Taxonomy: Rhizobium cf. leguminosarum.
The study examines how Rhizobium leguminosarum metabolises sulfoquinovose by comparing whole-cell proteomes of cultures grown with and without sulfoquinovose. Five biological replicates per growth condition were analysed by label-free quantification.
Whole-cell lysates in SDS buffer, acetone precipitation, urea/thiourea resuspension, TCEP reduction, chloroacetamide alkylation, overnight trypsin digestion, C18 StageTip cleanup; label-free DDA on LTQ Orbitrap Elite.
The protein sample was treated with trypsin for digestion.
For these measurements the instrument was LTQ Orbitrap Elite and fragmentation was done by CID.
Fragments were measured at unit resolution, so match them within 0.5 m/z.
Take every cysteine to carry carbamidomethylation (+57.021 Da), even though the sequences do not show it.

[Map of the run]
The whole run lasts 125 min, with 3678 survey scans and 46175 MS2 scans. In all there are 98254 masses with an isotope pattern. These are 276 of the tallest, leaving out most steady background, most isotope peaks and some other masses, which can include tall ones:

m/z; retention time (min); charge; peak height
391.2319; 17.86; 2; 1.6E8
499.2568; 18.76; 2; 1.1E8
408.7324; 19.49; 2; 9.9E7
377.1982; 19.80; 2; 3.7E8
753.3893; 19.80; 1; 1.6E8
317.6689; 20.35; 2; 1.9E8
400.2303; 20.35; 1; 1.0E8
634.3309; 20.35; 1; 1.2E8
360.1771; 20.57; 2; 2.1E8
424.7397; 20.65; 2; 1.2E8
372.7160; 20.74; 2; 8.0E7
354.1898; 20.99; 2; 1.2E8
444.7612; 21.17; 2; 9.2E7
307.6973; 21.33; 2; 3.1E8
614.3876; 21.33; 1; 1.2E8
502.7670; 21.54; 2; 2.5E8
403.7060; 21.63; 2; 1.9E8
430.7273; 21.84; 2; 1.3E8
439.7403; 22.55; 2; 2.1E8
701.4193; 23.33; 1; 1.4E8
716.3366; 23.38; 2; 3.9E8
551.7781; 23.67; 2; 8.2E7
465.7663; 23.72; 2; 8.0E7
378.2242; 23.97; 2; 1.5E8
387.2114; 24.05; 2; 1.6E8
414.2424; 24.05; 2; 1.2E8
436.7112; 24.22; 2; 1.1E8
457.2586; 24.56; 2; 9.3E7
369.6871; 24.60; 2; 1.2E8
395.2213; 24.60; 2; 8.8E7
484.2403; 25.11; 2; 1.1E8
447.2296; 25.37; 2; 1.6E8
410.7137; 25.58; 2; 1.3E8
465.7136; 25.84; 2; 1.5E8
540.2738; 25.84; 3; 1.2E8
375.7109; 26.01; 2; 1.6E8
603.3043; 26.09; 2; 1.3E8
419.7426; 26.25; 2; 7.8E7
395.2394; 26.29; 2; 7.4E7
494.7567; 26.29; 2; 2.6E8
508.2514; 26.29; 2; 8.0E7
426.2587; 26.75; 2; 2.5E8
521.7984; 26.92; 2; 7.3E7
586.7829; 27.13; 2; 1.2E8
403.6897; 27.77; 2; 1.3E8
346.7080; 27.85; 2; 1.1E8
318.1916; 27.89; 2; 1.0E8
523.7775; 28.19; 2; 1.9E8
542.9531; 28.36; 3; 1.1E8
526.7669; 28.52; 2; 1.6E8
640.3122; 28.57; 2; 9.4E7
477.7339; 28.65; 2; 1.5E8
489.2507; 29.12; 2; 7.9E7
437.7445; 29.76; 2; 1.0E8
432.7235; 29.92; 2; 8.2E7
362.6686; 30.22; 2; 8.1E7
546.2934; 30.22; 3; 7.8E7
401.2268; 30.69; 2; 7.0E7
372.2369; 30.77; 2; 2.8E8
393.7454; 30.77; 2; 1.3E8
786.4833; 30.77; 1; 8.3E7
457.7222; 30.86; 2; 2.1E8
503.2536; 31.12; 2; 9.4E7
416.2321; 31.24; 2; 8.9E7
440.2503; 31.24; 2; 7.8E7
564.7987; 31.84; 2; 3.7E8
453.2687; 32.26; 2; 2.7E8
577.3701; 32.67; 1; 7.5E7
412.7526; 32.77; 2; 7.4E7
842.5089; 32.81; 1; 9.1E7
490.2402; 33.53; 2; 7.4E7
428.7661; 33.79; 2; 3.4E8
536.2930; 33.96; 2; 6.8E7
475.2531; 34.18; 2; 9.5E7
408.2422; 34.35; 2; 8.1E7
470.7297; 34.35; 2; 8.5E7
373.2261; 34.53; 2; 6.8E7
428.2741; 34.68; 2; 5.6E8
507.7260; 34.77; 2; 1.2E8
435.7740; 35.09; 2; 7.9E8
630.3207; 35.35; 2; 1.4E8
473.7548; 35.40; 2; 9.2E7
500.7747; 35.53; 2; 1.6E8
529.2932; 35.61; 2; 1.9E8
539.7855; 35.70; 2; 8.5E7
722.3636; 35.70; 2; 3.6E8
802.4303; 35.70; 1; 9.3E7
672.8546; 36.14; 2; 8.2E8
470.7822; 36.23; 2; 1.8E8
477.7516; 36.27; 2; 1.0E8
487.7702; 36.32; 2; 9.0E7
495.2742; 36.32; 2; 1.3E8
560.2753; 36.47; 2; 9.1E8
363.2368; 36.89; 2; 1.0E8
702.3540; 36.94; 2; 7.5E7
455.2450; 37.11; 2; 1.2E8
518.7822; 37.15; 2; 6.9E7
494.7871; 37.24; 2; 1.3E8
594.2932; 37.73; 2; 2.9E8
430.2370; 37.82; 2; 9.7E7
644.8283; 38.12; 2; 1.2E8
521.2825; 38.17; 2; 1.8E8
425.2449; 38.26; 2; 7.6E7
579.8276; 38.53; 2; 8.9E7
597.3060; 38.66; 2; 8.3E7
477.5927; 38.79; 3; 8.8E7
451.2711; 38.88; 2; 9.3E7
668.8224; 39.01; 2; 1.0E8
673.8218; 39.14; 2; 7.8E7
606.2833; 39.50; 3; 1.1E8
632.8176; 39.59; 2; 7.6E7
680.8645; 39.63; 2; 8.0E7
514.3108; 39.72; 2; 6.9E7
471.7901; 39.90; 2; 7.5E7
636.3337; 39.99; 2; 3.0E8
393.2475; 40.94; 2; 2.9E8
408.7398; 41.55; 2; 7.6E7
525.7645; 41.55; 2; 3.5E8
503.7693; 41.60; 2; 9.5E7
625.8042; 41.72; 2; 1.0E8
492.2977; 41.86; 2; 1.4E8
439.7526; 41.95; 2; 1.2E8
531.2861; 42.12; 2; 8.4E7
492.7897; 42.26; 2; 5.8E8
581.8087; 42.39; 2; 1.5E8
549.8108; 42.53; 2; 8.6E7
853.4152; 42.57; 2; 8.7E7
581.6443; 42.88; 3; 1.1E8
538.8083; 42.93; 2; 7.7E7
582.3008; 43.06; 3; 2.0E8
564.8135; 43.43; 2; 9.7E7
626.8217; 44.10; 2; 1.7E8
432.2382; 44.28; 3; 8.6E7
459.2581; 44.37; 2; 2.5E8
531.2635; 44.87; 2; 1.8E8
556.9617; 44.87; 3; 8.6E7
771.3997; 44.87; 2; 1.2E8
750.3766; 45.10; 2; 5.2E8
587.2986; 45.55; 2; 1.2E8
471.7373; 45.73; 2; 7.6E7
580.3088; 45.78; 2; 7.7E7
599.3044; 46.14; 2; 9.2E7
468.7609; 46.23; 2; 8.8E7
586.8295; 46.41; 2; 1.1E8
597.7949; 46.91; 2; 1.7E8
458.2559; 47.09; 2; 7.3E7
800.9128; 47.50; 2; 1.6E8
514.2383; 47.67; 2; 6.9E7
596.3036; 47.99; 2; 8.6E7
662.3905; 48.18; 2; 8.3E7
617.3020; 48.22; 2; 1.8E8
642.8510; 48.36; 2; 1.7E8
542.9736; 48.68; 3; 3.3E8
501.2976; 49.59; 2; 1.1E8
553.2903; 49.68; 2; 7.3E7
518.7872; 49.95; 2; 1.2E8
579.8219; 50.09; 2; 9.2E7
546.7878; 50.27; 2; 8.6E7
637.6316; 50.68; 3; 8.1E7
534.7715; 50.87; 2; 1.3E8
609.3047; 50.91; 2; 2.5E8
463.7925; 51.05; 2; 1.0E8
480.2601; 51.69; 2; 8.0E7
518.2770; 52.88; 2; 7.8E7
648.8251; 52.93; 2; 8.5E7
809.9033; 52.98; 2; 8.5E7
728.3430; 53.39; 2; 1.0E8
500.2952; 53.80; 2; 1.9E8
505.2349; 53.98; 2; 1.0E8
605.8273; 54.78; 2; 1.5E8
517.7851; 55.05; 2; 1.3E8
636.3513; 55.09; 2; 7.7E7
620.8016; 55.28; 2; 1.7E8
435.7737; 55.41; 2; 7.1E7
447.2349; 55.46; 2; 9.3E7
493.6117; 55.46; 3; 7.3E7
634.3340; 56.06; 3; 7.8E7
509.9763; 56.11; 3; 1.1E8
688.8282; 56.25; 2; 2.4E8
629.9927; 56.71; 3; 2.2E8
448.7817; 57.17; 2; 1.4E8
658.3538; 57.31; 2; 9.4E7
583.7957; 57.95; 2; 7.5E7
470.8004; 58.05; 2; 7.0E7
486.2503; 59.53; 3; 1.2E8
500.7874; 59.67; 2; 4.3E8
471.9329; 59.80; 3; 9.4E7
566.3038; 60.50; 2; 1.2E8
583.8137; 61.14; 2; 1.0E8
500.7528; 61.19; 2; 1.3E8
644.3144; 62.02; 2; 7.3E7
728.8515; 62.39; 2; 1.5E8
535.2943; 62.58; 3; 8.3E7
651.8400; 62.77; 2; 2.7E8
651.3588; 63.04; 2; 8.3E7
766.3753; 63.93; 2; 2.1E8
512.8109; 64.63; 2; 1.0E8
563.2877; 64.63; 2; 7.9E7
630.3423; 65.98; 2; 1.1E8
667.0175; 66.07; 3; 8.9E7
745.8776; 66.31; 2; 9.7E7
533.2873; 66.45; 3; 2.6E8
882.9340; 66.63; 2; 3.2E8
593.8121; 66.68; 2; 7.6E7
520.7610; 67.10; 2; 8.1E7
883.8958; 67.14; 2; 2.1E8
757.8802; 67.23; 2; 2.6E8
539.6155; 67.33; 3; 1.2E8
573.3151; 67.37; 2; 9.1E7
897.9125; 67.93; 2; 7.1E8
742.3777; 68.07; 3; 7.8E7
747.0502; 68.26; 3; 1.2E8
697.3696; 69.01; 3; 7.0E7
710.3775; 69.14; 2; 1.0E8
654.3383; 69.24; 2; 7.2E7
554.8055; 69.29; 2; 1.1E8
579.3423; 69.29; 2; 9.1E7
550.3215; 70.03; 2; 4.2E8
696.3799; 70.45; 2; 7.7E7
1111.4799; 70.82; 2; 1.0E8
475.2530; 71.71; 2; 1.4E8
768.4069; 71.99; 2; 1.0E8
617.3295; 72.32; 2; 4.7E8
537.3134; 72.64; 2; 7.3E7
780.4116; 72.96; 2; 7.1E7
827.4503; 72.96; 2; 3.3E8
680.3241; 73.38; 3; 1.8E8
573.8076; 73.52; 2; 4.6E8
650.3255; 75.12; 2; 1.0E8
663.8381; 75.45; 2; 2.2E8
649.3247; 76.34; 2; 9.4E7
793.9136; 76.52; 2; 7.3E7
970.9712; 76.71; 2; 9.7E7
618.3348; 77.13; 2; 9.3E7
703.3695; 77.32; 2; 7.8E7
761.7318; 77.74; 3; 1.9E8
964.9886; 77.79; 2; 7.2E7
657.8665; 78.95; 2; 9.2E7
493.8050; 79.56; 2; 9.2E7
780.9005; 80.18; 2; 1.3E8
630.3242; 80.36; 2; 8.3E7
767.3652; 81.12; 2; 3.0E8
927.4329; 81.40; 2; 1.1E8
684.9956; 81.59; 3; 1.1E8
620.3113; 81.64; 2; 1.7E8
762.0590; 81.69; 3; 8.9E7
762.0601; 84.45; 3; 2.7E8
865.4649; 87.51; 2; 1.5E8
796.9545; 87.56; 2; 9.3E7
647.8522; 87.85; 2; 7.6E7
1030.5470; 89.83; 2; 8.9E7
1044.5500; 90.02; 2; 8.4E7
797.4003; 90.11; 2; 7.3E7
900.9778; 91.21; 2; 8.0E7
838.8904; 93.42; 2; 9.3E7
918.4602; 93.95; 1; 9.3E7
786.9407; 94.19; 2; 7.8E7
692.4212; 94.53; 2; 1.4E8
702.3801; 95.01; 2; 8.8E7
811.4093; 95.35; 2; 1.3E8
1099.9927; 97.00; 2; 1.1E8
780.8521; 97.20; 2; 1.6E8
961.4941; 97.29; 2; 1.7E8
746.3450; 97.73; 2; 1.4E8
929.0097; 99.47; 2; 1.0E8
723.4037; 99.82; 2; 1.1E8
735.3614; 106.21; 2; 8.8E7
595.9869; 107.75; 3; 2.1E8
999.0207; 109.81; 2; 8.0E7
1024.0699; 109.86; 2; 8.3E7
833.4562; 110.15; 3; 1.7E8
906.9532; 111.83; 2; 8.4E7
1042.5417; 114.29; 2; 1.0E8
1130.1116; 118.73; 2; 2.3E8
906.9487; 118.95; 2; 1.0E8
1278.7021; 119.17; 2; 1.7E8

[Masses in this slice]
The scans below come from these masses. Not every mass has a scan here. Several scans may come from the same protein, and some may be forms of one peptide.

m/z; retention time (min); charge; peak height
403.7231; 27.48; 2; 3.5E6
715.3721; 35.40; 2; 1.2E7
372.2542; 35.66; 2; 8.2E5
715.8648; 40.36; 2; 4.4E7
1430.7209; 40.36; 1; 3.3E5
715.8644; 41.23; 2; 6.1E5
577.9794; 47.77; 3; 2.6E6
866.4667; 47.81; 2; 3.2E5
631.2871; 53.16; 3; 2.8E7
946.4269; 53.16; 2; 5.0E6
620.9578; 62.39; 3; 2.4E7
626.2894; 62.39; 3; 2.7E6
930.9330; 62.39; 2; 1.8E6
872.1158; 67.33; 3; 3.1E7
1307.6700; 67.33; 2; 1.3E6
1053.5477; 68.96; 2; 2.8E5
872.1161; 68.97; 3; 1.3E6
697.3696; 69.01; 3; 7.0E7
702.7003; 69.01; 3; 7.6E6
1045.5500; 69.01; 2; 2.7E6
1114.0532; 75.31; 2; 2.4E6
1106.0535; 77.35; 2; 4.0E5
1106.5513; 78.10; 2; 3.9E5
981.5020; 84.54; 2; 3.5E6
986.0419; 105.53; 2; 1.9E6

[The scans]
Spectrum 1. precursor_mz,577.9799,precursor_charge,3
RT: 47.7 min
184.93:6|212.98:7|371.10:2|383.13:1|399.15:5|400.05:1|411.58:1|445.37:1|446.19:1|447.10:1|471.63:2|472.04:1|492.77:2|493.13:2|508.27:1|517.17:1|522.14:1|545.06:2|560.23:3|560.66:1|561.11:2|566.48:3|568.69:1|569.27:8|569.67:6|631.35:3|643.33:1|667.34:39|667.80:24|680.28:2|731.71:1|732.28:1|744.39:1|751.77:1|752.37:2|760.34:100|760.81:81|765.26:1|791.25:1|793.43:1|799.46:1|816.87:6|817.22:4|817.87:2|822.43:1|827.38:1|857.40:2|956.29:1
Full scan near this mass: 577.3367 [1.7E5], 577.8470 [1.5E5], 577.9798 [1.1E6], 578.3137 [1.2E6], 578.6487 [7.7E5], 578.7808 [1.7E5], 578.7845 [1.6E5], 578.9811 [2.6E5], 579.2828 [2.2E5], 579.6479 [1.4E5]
Fragment annotation:
212.98	b2
399.15	b4
400.05	b4 13C
545.06	y16 3+
560.23	y11-H2O 2+
569.27	y11 2+
667.34	y13 2+
760.34	y15 2+
816.87	y16 2+
Rank 1: VIGEPVDEAGPLVTAHK
ID confidence: very strong, 99%
Protein: ATP synthase subunit beta (atpD, A0A7Y2W7B3, Rhizobium laguerreae)

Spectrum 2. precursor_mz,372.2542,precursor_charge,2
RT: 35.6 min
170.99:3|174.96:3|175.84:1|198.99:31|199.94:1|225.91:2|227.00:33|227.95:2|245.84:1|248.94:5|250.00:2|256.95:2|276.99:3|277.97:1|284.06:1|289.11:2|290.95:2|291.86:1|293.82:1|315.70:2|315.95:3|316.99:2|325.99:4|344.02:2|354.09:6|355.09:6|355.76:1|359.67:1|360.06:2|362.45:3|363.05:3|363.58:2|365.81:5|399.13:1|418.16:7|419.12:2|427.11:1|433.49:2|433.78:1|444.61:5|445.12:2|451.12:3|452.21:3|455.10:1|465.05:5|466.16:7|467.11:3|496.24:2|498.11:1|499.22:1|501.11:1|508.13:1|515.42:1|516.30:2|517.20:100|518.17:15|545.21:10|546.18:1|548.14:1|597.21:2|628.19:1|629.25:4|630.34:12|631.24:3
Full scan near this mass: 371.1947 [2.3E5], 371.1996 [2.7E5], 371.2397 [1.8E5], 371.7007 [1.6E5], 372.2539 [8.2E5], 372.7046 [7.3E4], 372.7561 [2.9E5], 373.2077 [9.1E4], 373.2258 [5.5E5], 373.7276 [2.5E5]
Fragment annotation:
198.99	a2
227.00	b2
418.16	y4
419.12	y4 13C
466.16	b5-H2O
517.20	y5
518.17	y5 13C
630.34	y6
631.24	y6 13C
Rank 1: ILVTGIK
ID confidence: moderate, 70%
Close rivals: anything else [very weak, 30%]
Protein: ATP synthase subunit beta (atpD, A0A7Y2W7B3, Rhizobium laguerreae), if the peptide is right

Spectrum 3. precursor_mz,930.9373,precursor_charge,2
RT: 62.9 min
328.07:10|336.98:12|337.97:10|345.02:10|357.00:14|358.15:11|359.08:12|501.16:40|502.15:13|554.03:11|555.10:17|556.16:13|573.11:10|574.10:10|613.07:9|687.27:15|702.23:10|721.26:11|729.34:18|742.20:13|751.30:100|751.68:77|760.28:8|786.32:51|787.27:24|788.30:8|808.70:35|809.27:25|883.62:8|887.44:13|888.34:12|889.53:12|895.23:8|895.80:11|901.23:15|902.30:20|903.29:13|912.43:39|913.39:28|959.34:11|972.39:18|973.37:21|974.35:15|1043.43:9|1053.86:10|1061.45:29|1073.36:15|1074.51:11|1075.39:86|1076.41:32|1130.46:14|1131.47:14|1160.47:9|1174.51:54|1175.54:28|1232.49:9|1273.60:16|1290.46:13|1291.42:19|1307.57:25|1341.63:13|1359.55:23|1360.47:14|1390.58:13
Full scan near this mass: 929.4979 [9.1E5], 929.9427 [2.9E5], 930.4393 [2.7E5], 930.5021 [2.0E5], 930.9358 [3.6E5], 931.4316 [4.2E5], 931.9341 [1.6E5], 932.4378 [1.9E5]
Fragment annotation:
687.27	b6
751.30	y13 2+
760.28	y6
786.32	b7
787.27	b7 13C
808.70	y14 2+ or b14 2+
972.39	b9
1075.39	y9
1076.41	y9 13C
1174.51	y10
1175.54	y10 13C
1273.60	y11
Rank 1: MLDPMVVGEEHYDVAR
ID confidence: very strong, 99%
Protein: ATP synthase subunit beta (atpD, A0A7Y2W7B3, Rhizobium laguerreae)

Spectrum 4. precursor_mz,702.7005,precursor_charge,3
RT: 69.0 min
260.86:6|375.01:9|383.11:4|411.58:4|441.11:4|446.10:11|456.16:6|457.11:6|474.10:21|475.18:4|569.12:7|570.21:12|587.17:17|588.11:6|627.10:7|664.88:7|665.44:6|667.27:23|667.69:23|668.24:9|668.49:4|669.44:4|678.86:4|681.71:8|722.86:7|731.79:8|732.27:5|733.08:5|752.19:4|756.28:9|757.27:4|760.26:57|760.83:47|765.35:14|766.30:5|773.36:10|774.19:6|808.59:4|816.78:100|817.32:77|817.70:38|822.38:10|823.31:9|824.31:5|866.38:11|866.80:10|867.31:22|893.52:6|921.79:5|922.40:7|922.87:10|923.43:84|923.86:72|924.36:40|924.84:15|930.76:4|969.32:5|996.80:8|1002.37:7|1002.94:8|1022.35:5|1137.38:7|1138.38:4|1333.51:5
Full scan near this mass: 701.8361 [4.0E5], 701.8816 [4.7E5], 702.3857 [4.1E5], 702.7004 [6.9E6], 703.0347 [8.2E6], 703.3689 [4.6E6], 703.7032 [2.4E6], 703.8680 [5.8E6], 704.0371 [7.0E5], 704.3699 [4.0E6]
Relative to scan 1, the neutral mass is about 374.16 Da heavier. Recurring here: scan 1's y13 2+, y15 2+ and y16 2+. Moved by the same mass: scan 1's b2 to 587.17 (b5 here), b4 to 773.36 (b7 here).
Fragment annotation:
375.01	b3
383.11	y7 2+
446.10	a4
457.11	b4-NH3
474.10	b4
475.18	b4 13C
570.21	b5-NH3
587.17	b5
588.11	b5 13C
667.27	y13 2+
722.86	y14-H2O 2+
731.79	y14 2+
756.28	b7-NH3
757.27	b7-NH3 13C
760.26	y15 2+
765.35	y7
766.30	y7 13C
773.36	b7
774.19	b7 13C
816.78	y16 2+
822.38	y8
866.38	y17 2+
867.31	b17-H2O 2+
893.52	y9
923.43	y18 2+
969.32	b9
996.80	y19 2+
1022.35	y10
1137.38	y11
1138.38	y11 13C
1333.51	y13
Rank 1: IM[Oxidation]NVIGEPVDEAGPLVTAHK
ID confidence: very strong, 99%
Protein: ATP synthase subunit beta (atpD, A0A7Y2W7B3, Rhizobium laguerreae)

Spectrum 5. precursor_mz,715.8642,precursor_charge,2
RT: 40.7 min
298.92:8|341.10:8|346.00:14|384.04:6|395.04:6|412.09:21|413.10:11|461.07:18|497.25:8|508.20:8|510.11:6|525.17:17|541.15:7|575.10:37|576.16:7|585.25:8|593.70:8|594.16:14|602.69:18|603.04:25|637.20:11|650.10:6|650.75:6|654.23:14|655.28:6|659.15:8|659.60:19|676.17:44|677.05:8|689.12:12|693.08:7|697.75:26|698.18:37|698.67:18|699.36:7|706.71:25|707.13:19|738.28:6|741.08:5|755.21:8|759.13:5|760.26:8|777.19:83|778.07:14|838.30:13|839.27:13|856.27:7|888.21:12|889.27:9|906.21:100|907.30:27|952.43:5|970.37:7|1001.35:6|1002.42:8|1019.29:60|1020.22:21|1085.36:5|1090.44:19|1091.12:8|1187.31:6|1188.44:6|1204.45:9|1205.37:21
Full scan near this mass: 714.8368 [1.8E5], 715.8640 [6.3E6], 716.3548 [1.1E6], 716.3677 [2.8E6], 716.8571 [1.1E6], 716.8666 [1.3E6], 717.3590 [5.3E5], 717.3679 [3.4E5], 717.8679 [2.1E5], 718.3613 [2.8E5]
Fragment annotation:
341.10	b3
346.00	y3
384.04	a4
395.04	b4-NH3
412.09	b4
461.07	y4
497.25	a5
508.20	b5-NH3
510.11	y9 2+
525.17	b5
575.10	y5
576.16	y5 13C
602.69	y11 2+
637.20	b6-NH3
654.23	b6
655.28	b6 13C
676.17	y6
677.05	y6 13C
706.71	p-H2O 2+
738.28	b7-NH3
755.21	b7
759.13	y7-H2O
760.26	y7-NH3
777.19	y7
778.07	y7 13C
838.30	b8-H2O
856.27	b8
888.21	y8-H2O
906.21	y8
907.30	y8 13C
952.43	b9-H2O
970.37	b9
1001.35	y9-H2O
1019.29	y9
1020.22	y9 13C
1085.36	b10
1090.44	y10
1187.31	y11-NH3
1188.44	y11-NH3 13C
1204.45	y11
Rank 1: ILNALETTNN[Deamidated]GNR
ID confidence: strong, 95%
Protein: ATP synthase subunit beta (atpD, A0A7Y2W7B3, Rhizobium laguerreae)

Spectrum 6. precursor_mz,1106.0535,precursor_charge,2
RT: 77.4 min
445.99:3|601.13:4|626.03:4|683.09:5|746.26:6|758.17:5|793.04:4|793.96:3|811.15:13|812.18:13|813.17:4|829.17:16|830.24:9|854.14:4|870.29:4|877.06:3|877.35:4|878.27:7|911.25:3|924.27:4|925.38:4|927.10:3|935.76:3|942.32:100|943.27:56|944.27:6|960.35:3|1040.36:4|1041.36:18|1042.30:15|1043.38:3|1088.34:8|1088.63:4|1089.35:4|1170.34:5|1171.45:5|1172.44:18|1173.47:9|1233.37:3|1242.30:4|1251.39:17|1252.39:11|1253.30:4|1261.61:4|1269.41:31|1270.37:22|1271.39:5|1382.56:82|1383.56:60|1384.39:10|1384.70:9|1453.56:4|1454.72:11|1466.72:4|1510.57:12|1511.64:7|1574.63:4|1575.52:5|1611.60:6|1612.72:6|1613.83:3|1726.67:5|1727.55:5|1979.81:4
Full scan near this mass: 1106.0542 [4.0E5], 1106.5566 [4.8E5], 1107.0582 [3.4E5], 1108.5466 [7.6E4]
Fragment annotation:
445.99	y4
683.09	b7-H2O
746.26	y7
758.17	b8
811.15	b9-H2O
829.17	b9
830.24	b9 13C
924.27	y9-H2O
942.32	y9
943.27	y9 13C
1041.36	y10
1042.30	y10 13C
1170.34	b12
1172.44	y11
1173.47	y11 13C
1251.39	b13-H2O
1269.41	b13
1270.37	b13 13C
1382.56	y13
1383.56	y13 13C
1453.56	y14
1510.57	y15
1511.64	y15 13C
1611.60	y16
1612.72	y16 13C
1726.67	y17
1727.55	y17 13C
1979.81	b20
Rank 1: GQEVADTGAPIMVPVGNETLGR
ID confidence: very strong, 99%
Protein: ATP synthase subunit beta (atpD, A0A7Y2W7B3, Rhizobium laguerreae)

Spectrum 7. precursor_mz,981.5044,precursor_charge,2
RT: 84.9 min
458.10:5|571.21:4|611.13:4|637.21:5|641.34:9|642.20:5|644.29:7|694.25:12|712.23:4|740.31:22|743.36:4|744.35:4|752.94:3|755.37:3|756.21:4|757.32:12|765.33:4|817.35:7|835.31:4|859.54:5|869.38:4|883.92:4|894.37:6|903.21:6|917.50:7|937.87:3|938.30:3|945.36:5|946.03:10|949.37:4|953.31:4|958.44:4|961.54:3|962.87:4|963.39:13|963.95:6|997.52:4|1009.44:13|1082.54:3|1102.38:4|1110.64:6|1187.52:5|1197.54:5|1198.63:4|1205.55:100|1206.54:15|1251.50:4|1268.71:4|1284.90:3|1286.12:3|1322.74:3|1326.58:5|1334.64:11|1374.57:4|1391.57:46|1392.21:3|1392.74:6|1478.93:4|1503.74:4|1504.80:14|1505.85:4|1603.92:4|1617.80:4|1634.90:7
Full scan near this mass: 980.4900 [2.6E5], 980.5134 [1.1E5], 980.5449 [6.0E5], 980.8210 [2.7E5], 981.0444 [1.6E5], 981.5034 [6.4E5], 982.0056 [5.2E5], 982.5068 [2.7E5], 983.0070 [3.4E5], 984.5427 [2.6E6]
Fragment annotation:
458.10	b4
571.21	b5
637.21	y6
694.25	y7
740.31	b7-NH3
752.94	y15 2+
757.32	b7
765.33	y8
894.37	y9
953.31	b9
1009.44	y10
1187.52	y12-H2O
1197.54	b11
1205.55	y12
1206.54	y12 13C
1251.50	b12-NH3
1334.64	y13
1391.57	y14
1504.80	y15
1505.85	y15 13C
1603.92	y16
1617.80	b16-NH3
1634.90	b16
Rank 1: IMNVIGEPVDEAGPLVTAH
ID confidence: very strong, 99%
Protein: ATP synthase subunit beta (atpD, A0A7Y2W7B3, Rhizobium laguerreae)

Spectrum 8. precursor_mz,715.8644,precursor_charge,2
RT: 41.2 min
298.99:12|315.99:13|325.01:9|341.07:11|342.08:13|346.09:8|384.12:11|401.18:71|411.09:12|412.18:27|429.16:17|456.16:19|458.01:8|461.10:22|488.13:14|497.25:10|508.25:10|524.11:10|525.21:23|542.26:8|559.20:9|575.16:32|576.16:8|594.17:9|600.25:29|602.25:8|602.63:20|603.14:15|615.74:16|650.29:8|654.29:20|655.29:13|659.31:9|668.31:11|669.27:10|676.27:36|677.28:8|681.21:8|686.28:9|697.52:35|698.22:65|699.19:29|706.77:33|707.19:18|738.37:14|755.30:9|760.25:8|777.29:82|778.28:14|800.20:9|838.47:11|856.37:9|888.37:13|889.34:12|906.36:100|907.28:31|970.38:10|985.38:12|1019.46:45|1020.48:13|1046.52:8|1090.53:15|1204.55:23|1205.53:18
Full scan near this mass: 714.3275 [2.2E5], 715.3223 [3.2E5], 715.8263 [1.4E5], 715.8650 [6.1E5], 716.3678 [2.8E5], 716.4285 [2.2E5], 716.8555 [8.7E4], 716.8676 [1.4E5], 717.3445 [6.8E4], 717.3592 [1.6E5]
Same precursor as scan 5. Shared peaks include scan 5's y4, y5, y6, y7, y8, y9, y10 and y11.
Fragment annotation:
341.07	b3
346.09	y3
384.12	a4
412.18	b4
461.10	y4
497.25	a5
508.25	b5-NH3
525.21	b5
575.16	y5
576.16	y5 13C
654.29	b6
659.31	y12 2+ or y6-NH3
676.27	y6
677.28	y6 13C
706.77	p-H2O 2+
738.37	b7-NH3
755.30	b7
760.25	y7-NH3
777.29	y7
778.28	y7 13C
838.47	b8-H2O
856.37	b8
888.37	y8-H2O
906.36	y8
907.28	y8 13C
970.38	b9
1019.46	y9
1020.48	y9 13C
1090.53	y10
1204.55	y11
1205.53	y11 13C
Rank 1: ILNALETTNN[Deamidated]GNR
ID confidence: strong, 90%
Protein: ATP synthase subunit beta (atpD, A0A7Y2W7B3, Rhizobium laguerreae)

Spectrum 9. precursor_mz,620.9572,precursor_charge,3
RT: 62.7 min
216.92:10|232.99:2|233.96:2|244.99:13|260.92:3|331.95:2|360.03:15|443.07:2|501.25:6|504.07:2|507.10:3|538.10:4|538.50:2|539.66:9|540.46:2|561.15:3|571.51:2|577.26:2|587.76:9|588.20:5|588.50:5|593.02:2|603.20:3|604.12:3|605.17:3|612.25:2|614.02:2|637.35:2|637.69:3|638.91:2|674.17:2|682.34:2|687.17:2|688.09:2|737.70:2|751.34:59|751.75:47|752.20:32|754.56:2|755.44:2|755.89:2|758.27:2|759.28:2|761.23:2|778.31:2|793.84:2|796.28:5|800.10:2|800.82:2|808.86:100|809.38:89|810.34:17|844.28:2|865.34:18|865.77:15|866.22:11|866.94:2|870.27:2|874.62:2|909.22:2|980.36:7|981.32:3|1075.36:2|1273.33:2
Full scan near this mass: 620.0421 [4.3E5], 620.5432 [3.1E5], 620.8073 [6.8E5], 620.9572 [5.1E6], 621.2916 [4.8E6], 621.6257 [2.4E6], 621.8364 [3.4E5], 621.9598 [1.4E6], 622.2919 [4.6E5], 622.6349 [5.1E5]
Fragment annotation:
216.92	a2
244.99	b2
360.03	b3
538.10	y9 2+
539.66	y14 3+
577.26	y15 3+
587.76	y10 2+
588.20	b5
605.17	y5-H2O
637.35	y11 2+
751.34	y13 2+
808.86	y14 2+
865.34	y15 2+
1273.33	y11
Rank 1: MLDPMVVGEEHYDVAR
ID confidence: very strong, 99%
Protein: ATP synthase subunit beta (atpD, A0A7Y2W7B3, Rhizobium laguerreae)

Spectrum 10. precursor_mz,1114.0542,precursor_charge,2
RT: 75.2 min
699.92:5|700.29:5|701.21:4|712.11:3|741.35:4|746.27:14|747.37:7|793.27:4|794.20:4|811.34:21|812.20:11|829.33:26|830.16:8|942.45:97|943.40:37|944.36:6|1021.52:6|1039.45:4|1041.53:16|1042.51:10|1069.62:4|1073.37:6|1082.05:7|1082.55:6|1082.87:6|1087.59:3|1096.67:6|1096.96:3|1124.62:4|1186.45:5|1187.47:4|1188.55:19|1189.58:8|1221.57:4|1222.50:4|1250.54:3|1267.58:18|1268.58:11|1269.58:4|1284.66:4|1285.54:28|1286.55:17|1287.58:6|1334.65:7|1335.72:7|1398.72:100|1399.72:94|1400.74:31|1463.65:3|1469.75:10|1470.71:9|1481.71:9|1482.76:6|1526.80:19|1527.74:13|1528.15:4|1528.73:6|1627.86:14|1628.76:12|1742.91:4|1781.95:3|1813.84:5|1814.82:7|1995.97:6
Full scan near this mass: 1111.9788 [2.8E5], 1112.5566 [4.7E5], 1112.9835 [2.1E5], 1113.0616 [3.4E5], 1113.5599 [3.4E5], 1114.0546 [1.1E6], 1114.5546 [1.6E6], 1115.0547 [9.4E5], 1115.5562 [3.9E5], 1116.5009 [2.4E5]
Relative to scan 6, the neutral mass is about 16.00 Da heavier. Shared peaks include scan 6's b9, y7, y9 and y10. Moved by the same mass: that scan's b12 to 1186.45, b13 to 1285.54, b20 to 1995.97, y11 to 1188.55, y13 to 1398.72.
Fragment annotation:
699.92	y13 2+
741.35	b8-NH3
746.27	y7
747.37	y7 13C
811.34	b9-H2O
812.20	b9-H2O 13C
829.33	b9
830.16	b9 13C
942.45	y9
943.40	y9 13C
1039.45	b11
1041.53	y10
1042.51	y10 13C
1186.45	b12
1187.47	b12 13C
1188.55	y11
1189.58	y11 13C
1267.58	b13-H2O
1284.66	y12-NH3
1285.54	b13
1286.55	b13 13C
1398.72	y13
1399.72	y13 13C
1463.65	b15-H2O
1469.75	y14
1470.71	y14 13C
1481.71	b15
1482.76	b15 13C
1526.80	y15
1527.74	y15 13C
1627.86	y16
1628.76	y16 13C
1742.91	y17
1781.95	b18
1813.84	y18
1995.97	b20
Rank 1: GQEVADTGAPIM[Oxidation]VPVGNETLGR
ID confidence: very strong, 99%
Protein: ATP synthase subunit beta (atpD, A0A7Y2W7B3, Rhizobium laguerreae)

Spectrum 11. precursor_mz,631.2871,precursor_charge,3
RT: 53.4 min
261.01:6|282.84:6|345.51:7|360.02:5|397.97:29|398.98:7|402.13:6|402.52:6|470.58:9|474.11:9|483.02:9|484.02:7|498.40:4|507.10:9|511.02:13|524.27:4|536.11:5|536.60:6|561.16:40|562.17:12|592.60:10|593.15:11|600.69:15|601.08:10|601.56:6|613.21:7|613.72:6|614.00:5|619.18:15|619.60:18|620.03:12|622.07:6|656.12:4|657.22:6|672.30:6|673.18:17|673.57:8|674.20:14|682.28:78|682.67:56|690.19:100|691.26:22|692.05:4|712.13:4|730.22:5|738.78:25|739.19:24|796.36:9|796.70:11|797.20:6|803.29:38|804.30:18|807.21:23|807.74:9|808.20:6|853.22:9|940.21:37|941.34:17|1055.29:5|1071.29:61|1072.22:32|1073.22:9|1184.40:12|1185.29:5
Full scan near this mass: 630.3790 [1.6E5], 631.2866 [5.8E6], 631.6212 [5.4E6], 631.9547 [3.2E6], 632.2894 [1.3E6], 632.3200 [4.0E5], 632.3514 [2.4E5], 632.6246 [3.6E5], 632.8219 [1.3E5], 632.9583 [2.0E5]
Fragment annotation:
261.01	y2
360.02	y3
397.97	b4-H2O
402.13	y7 2+
470.58	b8-H2O 2+
474.11	y4
511.02	b5-H2O
536.11	b9-H2O 2+
561.16	y5
562.17	y5 13C
593.15	b10-NH3 2+ or b10-H2O 2+
600.69	y10 2+
657.22	b11-H2O 2+
672.30	y6-H2O
673.18	y6-NH3 or y11-H2O 2+
682.28	y11 2+
690.19	y6
691.26	y6 13C
738.78	y12 2+
796.70	y13 2+
803.29	y7
804.30	y7 13C
807.21	b14-H2O 2+
853.22	y14 2+
940.21	b8-H2O
941.34	b8-H2O 13C
1071.29	b9-H2O
1072.22	b9-H2O 13C
1184.40	b10-H2O
1185.29	b10-H2O 13C
Rank 1: EGNDLYHEMIESNVNK
ID confidence: very strong, 99%
Protein: ATP synthase subunit beta (atpD, A0A7Y2W7B3, Rhizobium laguerreae)

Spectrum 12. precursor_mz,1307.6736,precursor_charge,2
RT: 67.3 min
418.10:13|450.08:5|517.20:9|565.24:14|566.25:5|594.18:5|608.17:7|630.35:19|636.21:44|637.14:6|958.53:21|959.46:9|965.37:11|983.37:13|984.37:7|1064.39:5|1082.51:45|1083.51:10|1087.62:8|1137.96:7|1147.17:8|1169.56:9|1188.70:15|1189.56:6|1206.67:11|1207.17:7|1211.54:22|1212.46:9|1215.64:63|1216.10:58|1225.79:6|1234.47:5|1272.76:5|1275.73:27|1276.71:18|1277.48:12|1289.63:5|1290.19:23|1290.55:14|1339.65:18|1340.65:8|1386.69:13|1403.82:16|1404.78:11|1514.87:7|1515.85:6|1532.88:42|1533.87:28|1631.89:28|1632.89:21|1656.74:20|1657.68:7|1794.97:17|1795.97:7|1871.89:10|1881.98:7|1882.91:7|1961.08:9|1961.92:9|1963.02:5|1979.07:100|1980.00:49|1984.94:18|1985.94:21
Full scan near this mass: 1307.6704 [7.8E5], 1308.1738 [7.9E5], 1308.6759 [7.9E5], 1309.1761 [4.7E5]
Fragment annotation:
517.20	y5
565.24	b5
566.25	b5 13C
630.35	y6
636.21	b6
637.14	b6 13C
958.53	y9
959.46	y9 13C
965.37	b9-H2O
983.37	b9
984.37	b9 13C
1064.39	b10-H2O
1082.51	b10
1083.51	b10 13C
1087.62	y10
1147.17	y21 2+
1188.70	y11
1189.56	y11 13C
1206.67	y22-H2O 2+
1211.54	b11
1212.46	b11 13C
1215.64	y22 2+
1275.73	y12
1276.71	y12 13C
1339.65	b12
1340.65	b12 13C
1386.69	y13-NH3
1403.82	y13
1404.78	y13 13C
1514.87	y14-H2O
1532.88	y14
1533.87	y14 13C
1631.89	y15
1632.89	y15 13C
1656.74	b15
1657.68	b15 13C
1794.97	y16
1795.97	y16 13C
1871.89	b17
1881.98	y17
1882.91	y17 13C
1961.08	y18-H2O
1961.92	y18-H2O 13C
1979.07	y18
1980.00	y18 13C
1984.94	b18
1985.94	b18 13C
Rank 1: AIHQDAPSYVEQSTESQILVTGIK
ID confidence: very strong, 99%
Protein: ATP synthase subunit beta (atpD, A0A7Y2W7B3, Rhizobium laguerreae)

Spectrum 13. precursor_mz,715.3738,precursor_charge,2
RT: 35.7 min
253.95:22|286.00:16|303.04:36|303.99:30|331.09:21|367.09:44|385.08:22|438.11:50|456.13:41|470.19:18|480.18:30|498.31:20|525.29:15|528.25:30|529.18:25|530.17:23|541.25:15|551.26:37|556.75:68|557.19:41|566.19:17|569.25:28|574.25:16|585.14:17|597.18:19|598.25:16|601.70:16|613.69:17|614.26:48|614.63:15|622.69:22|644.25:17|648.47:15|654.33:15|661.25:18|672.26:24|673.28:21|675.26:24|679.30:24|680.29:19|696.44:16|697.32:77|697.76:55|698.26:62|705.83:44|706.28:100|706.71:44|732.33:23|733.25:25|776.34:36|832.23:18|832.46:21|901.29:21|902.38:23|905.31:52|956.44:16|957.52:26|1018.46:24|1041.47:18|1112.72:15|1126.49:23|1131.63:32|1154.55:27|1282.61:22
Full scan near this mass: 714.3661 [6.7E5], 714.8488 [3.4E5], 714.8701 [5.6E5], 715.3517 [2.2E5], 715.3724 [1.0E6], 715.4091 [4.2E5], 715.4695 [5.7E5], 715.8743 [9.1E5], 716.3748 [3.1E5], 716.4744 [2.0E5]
Fragment annotation:
525.29	b5
574.25	y5
654.33	b6
675.26	y6
706.28	p-H2O 2+
776.34	y7
905.31	y8
1018.46	y9
Rank 1: ILNALETTNNGNR
ID confidence: strong, 90%
Protein: ATP synthase subunit beta (atpD, A0A7Y2W7B3, Rhizobium laguerreae)

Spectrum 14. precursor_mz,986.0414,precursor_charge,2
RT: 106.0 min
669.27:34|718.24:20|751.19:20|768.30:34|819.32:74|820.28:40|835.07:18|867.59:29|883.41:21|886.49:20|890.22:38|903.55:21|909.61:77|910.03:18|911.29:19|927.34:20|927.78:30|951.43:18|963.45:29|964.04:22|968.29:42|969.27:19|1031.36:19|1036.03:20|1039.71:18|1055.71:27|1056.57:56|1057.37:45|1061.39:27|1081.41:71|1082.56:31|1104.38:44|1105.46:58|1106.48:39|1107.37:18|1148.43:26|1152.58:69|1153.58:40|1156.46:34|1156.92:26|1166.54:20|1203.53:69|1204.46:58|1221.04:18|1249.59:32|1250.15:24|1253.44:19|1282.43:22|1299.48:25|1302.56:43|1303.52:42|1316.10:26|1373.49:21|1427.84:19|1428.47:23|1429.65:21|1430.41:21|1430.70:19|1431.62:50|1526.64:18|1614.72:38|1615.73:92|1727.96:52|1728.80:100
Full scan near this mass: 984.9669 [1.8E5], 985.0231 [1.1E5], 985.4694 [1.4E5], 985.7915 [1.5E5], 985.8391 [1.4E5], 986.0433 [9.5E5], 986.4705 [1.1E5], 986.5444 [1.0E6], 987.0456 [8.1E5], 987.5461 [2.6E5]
Fragment annotation:
669.27	b7
768.30	b8
819.32	y7
820.28	y7 13C
890.22	y8
1081.41	b11
1082.56	b11 13C
1104.38	y10
1152.58	b12
1153.58	b12 13C
1203.53	y11
1204.46	y11 13C
1299.48	b13
1302.56	y12
1303.52	y12 13C
1373.49	y13
1614.72	b16
1727.96	b17
Rank 1: VTQVIGAVVDVAFEGELPK
ID confidence: very strong, 99%
Protein: ATP synthase subunit beta (atpD, A0A7Y2W7B3, Rhizobium laguerreae)

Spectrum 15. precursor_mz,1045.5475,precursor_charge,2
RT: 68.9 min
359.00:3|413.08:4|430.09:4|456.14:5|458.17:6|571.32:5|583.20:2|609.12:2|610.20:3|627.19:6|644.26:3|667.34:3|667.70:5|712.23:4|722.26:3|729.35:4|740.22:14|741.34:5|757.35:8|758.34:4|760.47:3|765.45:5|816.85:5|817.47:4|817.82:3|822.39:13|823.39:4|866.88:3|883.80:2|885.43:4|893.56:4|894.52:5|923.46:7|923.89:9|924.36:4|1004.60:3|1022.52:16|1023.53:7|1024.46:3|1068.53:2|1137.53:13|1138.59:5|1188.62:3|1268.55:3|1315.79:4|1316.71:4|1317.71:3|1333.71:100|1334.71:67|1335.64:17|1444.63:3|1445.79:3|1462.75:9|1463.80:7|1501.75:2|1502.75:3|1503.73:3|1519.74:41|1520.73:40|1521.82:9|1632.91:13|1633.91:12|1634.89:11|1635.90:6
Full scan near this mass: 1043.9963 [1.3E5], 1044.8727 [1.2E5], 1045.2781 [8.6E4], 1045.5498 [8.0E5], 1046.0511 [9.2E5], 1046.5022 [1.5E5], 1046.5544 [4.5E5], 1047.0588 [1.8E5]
Compared with scan 4, this peptide measures about 16.00 Da lighter. Shared peaks include that scan's y8, y9, y10, y11, y13, y13 2+, y15 2+ and y18 2+. Shifted by that mass: that scan's b3 to 359.00, b4 to 458.17, b5 to 571.32, b7 to 757.35.
Fragment annotation:
359.00	b3
456.14	y4
458.17	b4
571.32	b5
667.34	y13 2+
729.35	a7
740.22	b7-NH3
741.34	b7-NH3 13C
757.35	b7
758.34	b7 13C
760.47	y15 2+
765.45	y7
822.39	y8
823.39	y8 13C
893.56	y9
923.89	y18 2+
1004.60	y10-H2O
1022.52	y10
1023.53	y10 13C
1068.53	b10
1137.53	y11
1138.59	y11 13C
1268.55	b12
1333.71	y13
1334.71	y13 13C
1444.63	y14-H2O
1462.75	y14
1463.80	y14 13C
1501.75	y15-H2O
1502.75	y15-NH3
1503.73	y15-NH3 13C
1519.74	y15
1520.73	y15 13C
1632.91	y16
1633.91	y16 13C
Rank 1: IMNVIGEPVDEAGPLVTAHK
ID confidence: very strong, 99%
Protein: ATP synthase subunit beta (atpD, A0A7Y2W7B3, Rhizobium laguerreae)

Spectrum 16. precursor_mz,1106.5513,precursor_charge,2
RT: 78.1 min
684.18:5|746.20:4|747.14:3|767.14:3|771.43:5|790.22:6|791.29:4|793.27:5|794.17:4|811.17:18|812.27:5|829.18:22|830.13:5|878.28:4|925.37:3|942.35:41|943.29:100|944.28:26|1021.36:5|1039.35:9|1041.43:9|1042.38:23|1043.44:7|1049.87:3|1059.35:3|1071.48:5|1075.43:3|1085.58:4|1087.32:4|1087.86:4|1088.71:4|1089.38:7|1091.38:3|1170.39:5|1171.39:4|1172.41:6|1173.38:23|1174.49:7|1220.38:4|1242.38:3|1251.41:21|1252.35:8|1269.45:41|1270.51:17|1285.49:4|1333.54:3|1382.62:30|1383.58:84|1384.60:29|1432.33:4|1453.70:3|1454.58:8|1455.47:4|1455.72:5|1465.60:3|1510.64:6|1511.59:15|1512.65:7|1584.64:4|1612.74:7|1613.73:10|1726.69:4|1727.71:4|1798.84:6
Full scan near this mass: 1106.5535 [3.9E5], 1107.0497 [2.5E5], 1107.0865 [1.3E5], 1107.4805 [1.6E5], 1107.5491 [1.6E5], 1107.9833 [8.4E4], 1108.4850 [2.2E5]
Against scan 6, the neutral mass is about 1.00 Da heavier. Recurring here: that scan's b9, b12 and b13.
Fragment annotation:
684.18	b7-NH3
811.17	b9-H2O
829.18	b9
830.13	b9 13C
925.37	y9-H2O
943.29	y9
944.28	y9 13C
1021.36	b11-H2O
1039.35	b11
1042.38	y10
1043.44	y10 13C
1170.39	b12
1171.39	b12 13C
1173.38	y11
1174.49	y11 13C
1251.41	b13-H2O
1252.35	b13-H2O 13C
1269.45	b13
1270.51	b13 13C
1383.58	y13
1384.60	y13 13C
1454.58	y14
1455.47	y14 13C
1465.60	b15
1511.59	y15
1512.65	y15 13C
1612.74	y16
1798.84	y18
Rank 1: GQEVADTGAPIMVPVGN[Deamidated]ETLGR
ID confidence: moderate, 80%
Close rivals: anything else [very weak, 20%]
Protein: ATP synthase subunit beta (atpD, A0A7Y2W7B3, Rhizobium laguerreae), if the peptide is right

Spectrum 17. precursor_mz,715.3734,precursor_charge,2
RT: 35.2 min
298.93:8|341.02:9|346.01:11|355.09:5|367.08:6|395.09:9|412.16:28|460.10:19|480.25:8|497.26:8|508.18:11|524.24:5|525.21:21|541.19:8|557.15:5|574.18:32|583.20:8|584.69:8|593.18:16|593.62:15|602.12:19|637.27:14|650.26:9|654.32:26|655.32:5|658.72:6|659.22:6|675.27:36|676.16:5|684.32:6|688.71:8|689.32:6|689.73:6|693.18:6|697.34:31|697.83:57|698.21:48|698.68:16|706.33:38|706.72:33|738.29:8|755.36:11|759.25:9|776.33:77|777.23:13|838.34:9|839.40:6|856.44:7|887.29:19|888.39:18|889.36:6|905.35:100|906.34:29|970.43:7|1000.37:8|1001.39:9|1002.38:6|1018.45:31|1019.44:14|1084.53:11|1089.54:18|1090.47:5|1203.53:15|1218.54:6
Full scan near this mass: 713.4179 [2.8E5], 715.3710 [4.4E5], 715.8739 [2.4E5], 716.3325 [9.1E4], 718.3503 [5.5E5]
The same precursor as scan 13. Recurring here: scan 13's b5, b6, y5, y6, y7, y8 and y9.
Fragment annotation:
341.02	b3
346.01	y3
395.09	b4-NH3
412.16	b4
460.10	y4
497.26	a5
508.18	b5-NH3
525.21	b5
557.15	y5-NH3
574.18	y5
637.27	b6-NH3
654.32	b6
655.32	b6 13C
658.72	y12 2+
675.27	y6
676.16	y6 13C
706.33	p-H2O 2+
738.29	b7-NH3
755.36	b7
759.25	y7-NH3
776.33	y7
777.23	y7 13C
838.34	b8-H2O
856.44	b8
887.29	y8-H2O
905.35	y8
906.34	y8 13C
970.43	b9
1000.37	y9-H2O
1001.39	y9-NH3
1002.38	y9-NH3 13C
1018.45	y9
1019.44	y9 13C
1084.53	b10
1089.54	y10
1090.47	y10 13C
1203.53	y11
Rank 1: ILNALETTNNGNR
ID confidence: very strong, 99%
Protein: ATP synthase subunit beta (atpD, A0A7Y2W7B3, Rhizobium laguerreae)

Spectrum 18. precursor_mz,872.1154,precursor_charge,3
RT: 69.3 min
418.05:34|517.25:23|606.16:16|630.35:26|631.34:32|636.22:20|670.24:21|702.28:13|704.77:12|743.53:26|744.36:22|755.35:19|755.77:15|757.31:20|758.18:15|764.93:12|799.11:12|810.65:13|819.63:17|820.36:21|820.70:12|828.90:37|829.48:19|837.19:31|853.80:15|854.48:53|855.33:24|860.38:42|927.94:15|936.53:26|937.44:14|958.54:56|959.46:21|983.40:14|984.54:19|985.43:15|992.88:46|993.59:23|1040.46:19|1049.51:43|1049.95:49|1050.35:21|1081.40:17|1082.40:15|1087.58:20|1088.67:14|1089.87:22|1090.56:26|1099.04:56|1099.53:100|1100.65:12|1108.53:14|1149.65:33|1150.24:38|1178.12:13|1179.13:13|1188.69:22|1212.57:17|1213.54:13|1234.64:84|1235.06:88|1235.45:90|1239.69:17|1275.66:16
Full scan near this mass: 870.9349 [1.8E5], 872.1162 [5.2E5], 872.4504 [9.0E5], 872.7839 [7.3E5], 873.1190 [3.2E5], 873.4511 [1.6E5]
The same neutral mass as scan 12, at another charge, but 2 min later. Recurring here: scan 12's b6, b9, y5, y6, y9, y10, y11 and y12.
Fragment annotation:
418.05	y4
517.25	y5
630.35	y6
636.22	b6
670.24	b12 2+
702.28	y13 2+
704.77	b13-H2O 2+
743.53	y7
755.35	b14-H2O 2+
820.36	b8
828.90	b15 2+
854.48	y8-NH3
855.33	y8-NH3 13C
936.53	b17 2+
958.54	y9
959.46	y9 13C
983.40	b9
992.88	b18 2+
1040.46	b19-H2O 2+
1049.95	b19 2+
1087.58	y10
1088.67	y10 13C
1099.53	b20 2+
1149.65	b21 2+
1178.12	b22 2+
1188.69	y11
1235.06	b23 2+
1275.66	y12
Rank 1: AIHQDAPSYVEQSTESQILVTGIK
ID confidence: very strong, 99%
Protein: ATP synthase subunit beta (atpD, A0A7Y2W7B3, Rhizobium laguerreae)

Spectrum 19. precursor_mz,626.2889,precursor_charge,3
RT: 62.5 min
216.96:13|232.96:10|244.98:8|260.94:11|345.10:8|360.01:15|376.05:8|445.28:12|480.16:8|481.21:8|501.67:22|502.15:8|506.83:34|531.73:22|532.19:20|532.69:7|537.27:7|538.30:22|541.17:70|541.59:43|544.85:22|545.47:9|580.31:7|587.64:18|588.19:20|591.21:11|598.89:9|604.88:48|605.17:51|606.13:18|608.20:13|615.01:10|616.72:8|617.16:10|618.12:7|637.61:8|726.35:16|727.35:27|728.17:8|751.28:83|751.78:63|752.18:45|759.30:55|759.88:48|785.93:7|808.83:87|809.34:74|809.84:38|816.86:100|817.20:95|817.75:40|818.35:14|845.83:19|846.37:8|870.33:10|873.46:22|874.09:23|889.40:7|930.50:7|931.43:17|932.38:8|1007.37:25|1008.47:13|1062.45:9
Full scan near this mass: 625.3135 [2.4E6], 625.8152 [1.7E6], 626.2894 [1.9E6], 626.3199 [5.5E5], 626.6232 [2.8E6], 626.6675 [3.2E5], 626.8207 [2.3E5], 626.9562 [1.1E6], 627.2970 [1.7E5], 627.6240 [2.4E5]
Relative to scan 9, this peptide measures about 16.00 Da heavier. Shared peaks include scan 9's b2, b3, y9 2+, y10 2+ and y11 2+. Shifted by that mass, divided by the ion's charge: that scan's y13 2+ to 759.30, y14 2+ to 817.20, y15 2+ to 873.46.
Fragment annotation:
244.98	b2
345.10	y3
360.01	b3
445.28	y7 2+
506.83	y13 3+
538.30	y9 2+
588.19	y10 2+
637.61	y11 2+
759.30	y13 2+
817.20	y14 2+
873.46	y15 2+
889.40	y7
Rank 1: MLDPM[Oxidation]VVGEEHYDVAR
ID confidence: strong, 90%
Close rivals: M[Oxidation]LDPMVVGEEHYDVAR [very weak, 5%]
The peaks do not settle the modification site.
Protein: ATP synthase subunit beta (atpD, A0A7Y2W7B3, Rhizobium laguerreae)

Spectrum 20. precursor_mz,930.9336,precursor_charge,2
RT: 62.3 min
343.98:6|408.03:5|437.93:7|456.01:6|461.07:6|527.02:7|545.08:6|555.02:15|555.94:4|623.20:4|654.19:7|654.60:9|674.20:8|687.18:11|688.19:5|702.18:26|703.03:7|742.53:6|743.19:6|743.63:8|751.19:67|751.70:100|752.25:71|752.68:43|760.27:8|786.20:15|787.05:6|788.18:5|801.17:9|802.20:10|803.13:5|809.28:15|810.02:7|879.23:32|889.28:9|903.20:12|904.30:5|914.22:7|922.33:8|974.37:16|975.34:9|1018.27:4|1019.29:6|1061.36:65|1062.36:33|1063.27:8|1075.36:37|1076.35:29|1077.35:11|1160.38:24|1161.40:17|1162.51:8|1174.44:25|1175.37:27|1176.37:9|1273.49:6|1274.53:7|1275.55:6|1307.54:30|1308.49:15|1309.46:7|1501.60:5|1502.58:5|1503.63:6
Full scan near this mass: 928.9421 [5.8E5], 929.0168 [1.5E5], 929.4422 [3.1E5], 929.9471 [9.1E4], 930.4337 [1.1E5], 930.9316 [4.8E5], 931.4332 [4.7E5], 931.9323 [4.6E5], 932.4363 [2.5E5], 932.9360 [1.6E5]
The same neutral mass as scan 9, in a different charge state and at about the same time. Recurring here: that scan's y11, y13 2+ and y14 2+.
Fragment annotation:
623.20	y5
687.18	b6
688.19	b6 13C
743.19	y6-NH3
751.70	y13 2+
760.27	y6
786.20	b7
787.05	b7 13C
809.28	y14 2+
889.28	y7
1018.27	y8
1075.36	y9
1076.35	y9 13C
1174.44	y10
1273.49	y11
1501.60	y13
1502.58	y13 13C
Rank 1: MLDPMVVGEEHYDVAR
ID confidence: very strong, 99%
Protein: ATP synthase subunit beta (atpD, A0A7Y2W7B3, Rhizobium laguerreae)

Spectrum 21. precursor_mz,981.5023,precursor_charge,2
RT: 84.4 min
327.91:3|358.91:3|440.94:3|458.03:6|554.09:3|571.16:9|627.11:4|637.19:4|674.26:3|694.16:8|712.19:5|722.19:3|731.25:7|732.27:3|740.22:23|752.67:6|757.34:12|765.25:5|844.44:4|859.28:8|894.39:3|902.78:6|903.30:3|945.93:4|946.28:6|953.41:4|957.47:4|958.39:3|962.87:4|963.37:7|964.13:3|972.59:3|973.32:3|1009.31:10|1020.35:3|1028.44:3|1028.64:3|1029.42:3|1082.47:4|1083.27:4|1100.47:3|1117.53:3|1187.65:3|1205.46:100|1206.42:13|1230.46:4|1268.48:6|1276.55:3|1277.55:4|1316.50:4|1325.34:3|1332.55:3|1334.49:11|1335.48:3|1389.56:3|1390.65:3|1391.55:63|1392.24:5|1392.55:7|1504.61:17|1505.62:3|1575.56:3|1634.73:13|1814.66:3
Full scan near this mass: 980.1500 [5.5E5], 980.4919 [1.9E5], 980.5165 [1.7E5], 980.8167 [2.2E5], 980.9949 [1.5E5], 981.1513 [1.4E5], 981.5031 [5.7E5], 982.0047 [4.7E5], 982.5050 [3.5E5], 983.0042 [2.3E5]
The same precursor as scan 7. Recurring here: that scan's y7, y8, y9, y10, y12, y13, y14 and y15.
Fragment annotation:
327.91	y3
358.91	b3
440.94	b4-NH3
458.03	b4
554.09	b5-NH3
571.16	b5
637.19	y6
694.16	y7
740.22	b7-NH3
757.34	b7
765.25	y8
859.28	y17 2+
894.39	y9
953.41	b9
1009.31	y10
1205.46	y12
1206.42	y12 13C
1268.48	b12
1316.50	y13-H2O
1334.49	y13
1335.48	y13 13C
1391.55	y14
1504.61	y15
1505.62	y15 13C
1634.73	b16
Rank 1: IMNVIGEPVDEAGPLVTAH
ID confidence: very strong, 99%
Protein: ATP synthase subunit beta (atpD, A0A7Y2W7B3, Rhizobium laguerreae)

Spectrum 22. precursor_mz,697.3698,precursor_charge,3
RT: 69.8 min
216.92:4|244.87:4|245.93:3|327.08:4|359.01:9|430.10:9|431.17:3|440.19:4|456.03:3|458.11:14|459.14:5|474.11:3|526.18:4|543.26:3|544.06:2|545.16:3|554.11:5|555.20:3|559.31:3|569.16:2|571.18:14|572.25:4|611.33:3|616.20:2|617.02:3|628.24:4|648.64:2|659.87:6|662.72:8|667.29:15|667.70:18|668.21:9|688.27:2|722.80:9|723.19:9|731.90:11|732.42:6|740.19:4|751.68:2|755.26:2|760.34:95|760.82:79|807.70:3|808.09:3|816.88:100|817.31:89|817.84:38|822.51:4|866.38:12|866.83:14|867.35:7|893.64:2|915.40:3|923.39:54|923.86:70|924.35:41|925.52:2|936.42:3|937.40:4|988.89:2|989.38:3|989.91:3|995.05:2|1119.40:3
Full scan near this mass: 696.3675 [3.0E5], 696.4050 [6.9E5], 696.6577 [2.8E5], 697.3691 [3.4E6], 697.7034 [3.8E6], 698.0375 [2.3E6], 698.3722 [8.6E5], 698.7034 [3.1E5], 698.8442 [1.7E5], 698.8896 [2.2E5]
The same neutral mass as scan 15, in a different charge state. Shared peaks include scan 15's b3, b4, b5, y4, y8, y13 2+, y15 2+ and y18 2+.
Fragment annotation:
216.92	a2
244.87	b2
359.01	b3
430.10	a4
440.19	b4-H2O
456.03	y4
458.11	b4
459.14	b4 13C
569.16	y11 2+
571.18	b5
572.25	b5 13C
628.24	b6
667.70	y13 2+
722.80	y14-H2O 2+
731.90	y14 2+
740.19	b7-NH3
760.34	y15 2+
816.88	y16 2+
822.51	y8
866.83	y17 2+
923.86	y18 2+
936.42	b9-NH3
988.89	y19 2+
Rank 1: IMNVIGEPVDEAGPLVTAHK
ID confidence: very strong, 99%
Protein: ATP synthase subunit beta (atpD, A0A7Y2W7B3, Rhizobium laguerreae)

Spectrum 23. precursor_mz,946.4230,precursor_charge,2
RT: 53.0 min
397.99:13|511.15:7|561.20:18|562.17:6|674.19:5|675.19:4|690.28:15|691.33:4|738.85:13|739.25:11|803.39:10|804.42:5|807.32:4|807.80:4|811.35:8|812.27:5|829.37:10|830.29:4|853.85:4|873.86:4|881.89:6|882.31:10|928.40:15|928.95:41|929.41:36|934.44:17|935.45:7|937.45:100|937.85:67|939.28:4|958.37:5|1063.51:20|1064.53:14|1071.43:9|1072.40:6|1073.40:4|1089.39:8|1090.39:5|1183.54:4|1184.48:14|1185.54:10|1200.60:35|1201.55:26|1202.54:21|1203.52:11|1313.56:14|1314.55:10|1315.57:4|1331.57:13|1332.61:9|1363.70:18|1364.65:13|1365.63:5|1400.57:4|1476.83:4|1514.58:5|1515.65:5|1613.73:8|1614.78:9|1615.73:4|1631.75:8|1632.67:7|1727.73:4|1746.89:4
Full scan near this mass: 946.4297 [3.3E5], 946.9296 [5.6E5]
The same neutral mass as scan 11, in a different charge state and at about the same time. Shared peaks include that scan's y5, y6, y7 and y12 2+.
Fragment annotation:
397.99	b4-H2O
511.15	b5-H2O
561.20	y5
562.17	y5 13C
674.19	b6-H2O
690.28	y6
691.33	y6 13C
738.85	y12 2+
803.39	y7
804.42	y7 13C
811.35	b7-H2O
829.37	b7
830.29	b7 13C
882.31	y15 2+
934.44	y8
935.45	y8 13C
937.45	p-H2O 2+
958.37	b8
1063.51	y9
1064.53	y9 13C
1071.43	b9-H2O
1089.39	b9
1090.39	b9 13C
1183.54	y10-NH3
1184.48	b10-H2O
1200.60	y10
1201.55	y10 13C
1202.54	b10
1203.52	b10 13C
1313.56	b11-H2O
1331.57	b11
1332.61	b11 13C
1363.70	y11
1364.65	y11 13C
1400.57	b12-H2O
1476.83	y12
1514.58	b13-H2O
1515.65	b13-NH3
1613.73	b14-H2O
1614.78	b14-NH3
1615.73	b14-NH3 13C
1631.75	b14
1632.67	b14 13C
1727.73	b15-H2O
Rank 1: EGNDLYHEMIESNVNK
ID confidence: very strong, 99%
Protein: ATP synthase subunit beta (atpD, A0A7Y2W7B3, Rhizobium laguerreae)

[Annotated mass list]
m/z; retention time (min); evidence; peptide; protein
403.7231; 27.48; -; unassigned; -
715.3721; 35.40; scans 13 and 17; ILNALETTNNGNR; atpD
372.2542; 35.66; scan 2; ILVTGIK (uncertain); atpD, if the peptide is right
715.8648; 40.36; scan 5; ILNALETTNN[Deamidated]GNR; atpD
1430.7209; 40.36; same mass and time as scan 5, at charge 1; ILNALETTNN[Deamidated]GNR; atpD
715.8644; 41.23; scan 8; ILNALETTNN[Deamidated]GNR; atpD
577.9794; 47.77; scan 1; VIGEPVDEAGPLVTAHK; atpD
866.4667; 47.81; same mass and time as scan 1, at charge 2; VIGEPVDEAGPLVTAHK; atpD
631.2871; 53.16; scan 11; EGNDLYHEMIESNVNK; atpD
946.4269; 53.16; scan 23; EGNDLYHEMIESNVNK; atpD
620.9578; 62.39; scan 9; MLDPMVVGEEHYDVAR; atpD
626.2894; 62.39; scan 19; MLDPM[Oxidation]VVGEEHYDVAR (site uncertain); atpD
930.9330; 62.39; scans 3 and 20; MLDPMVVGEEHYDVAR; atpD
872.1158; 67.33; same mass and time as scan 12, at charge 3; AIHQDAPSYVEQSTESQILVTGIK; atpD
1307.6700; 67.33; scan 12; AIHQDAPSYVEQSTESQILVTGIK; atpD
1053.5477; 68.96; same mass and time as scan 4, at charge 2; IM[Oxidation]NVIGEPVDEAGPLVTAHK; atpD
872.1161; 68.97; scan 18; AIHQDAPSYVEQSTESQILVTGIK; atpD
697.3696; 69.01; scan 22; IMNVIGEPVDEAGPLVTAHK; atpD
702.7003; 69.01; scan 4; IM[Oxidation]NVIGEPVDEAGPLVTAHK; atpD
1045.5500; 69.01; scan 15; IMNVIGEPVDEAGPLVTAHK; atpD
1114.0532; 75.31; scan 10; GQEVADTGAPIM[Oxidation]VPVGNETLGR; atpD
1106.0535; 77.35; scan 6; GQEVADTGAPIMVPVGNETLGR; atpD
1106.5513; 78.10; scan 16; GQEVADTGAPIMVPVGN[Deamidated]ETLGR (uncertain); atpD, if the peptide is right
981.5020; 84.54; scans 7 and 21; IMNVIGEPVDEAGPLVTAH; atpD
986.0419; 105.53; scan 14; VTQVIGAVVDVAFEGELPK; atpD

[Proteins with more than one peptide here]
- Scans 1, 3, 4, 5, 6, 7, 8, 9, 10, 11, 12, 13, 14, 15, 17, 18, 19, 20, 21, 22 and 23: 9 peptides of ATP synthase subunit beta (atpD, A0A7Y2W7B3, Rhizobium laguerreae). These scans cover residues 15-46, 74-115, 117-140, 194-209 and 359-374 of its 478 residues. Scans 2 and 16 may belong here too.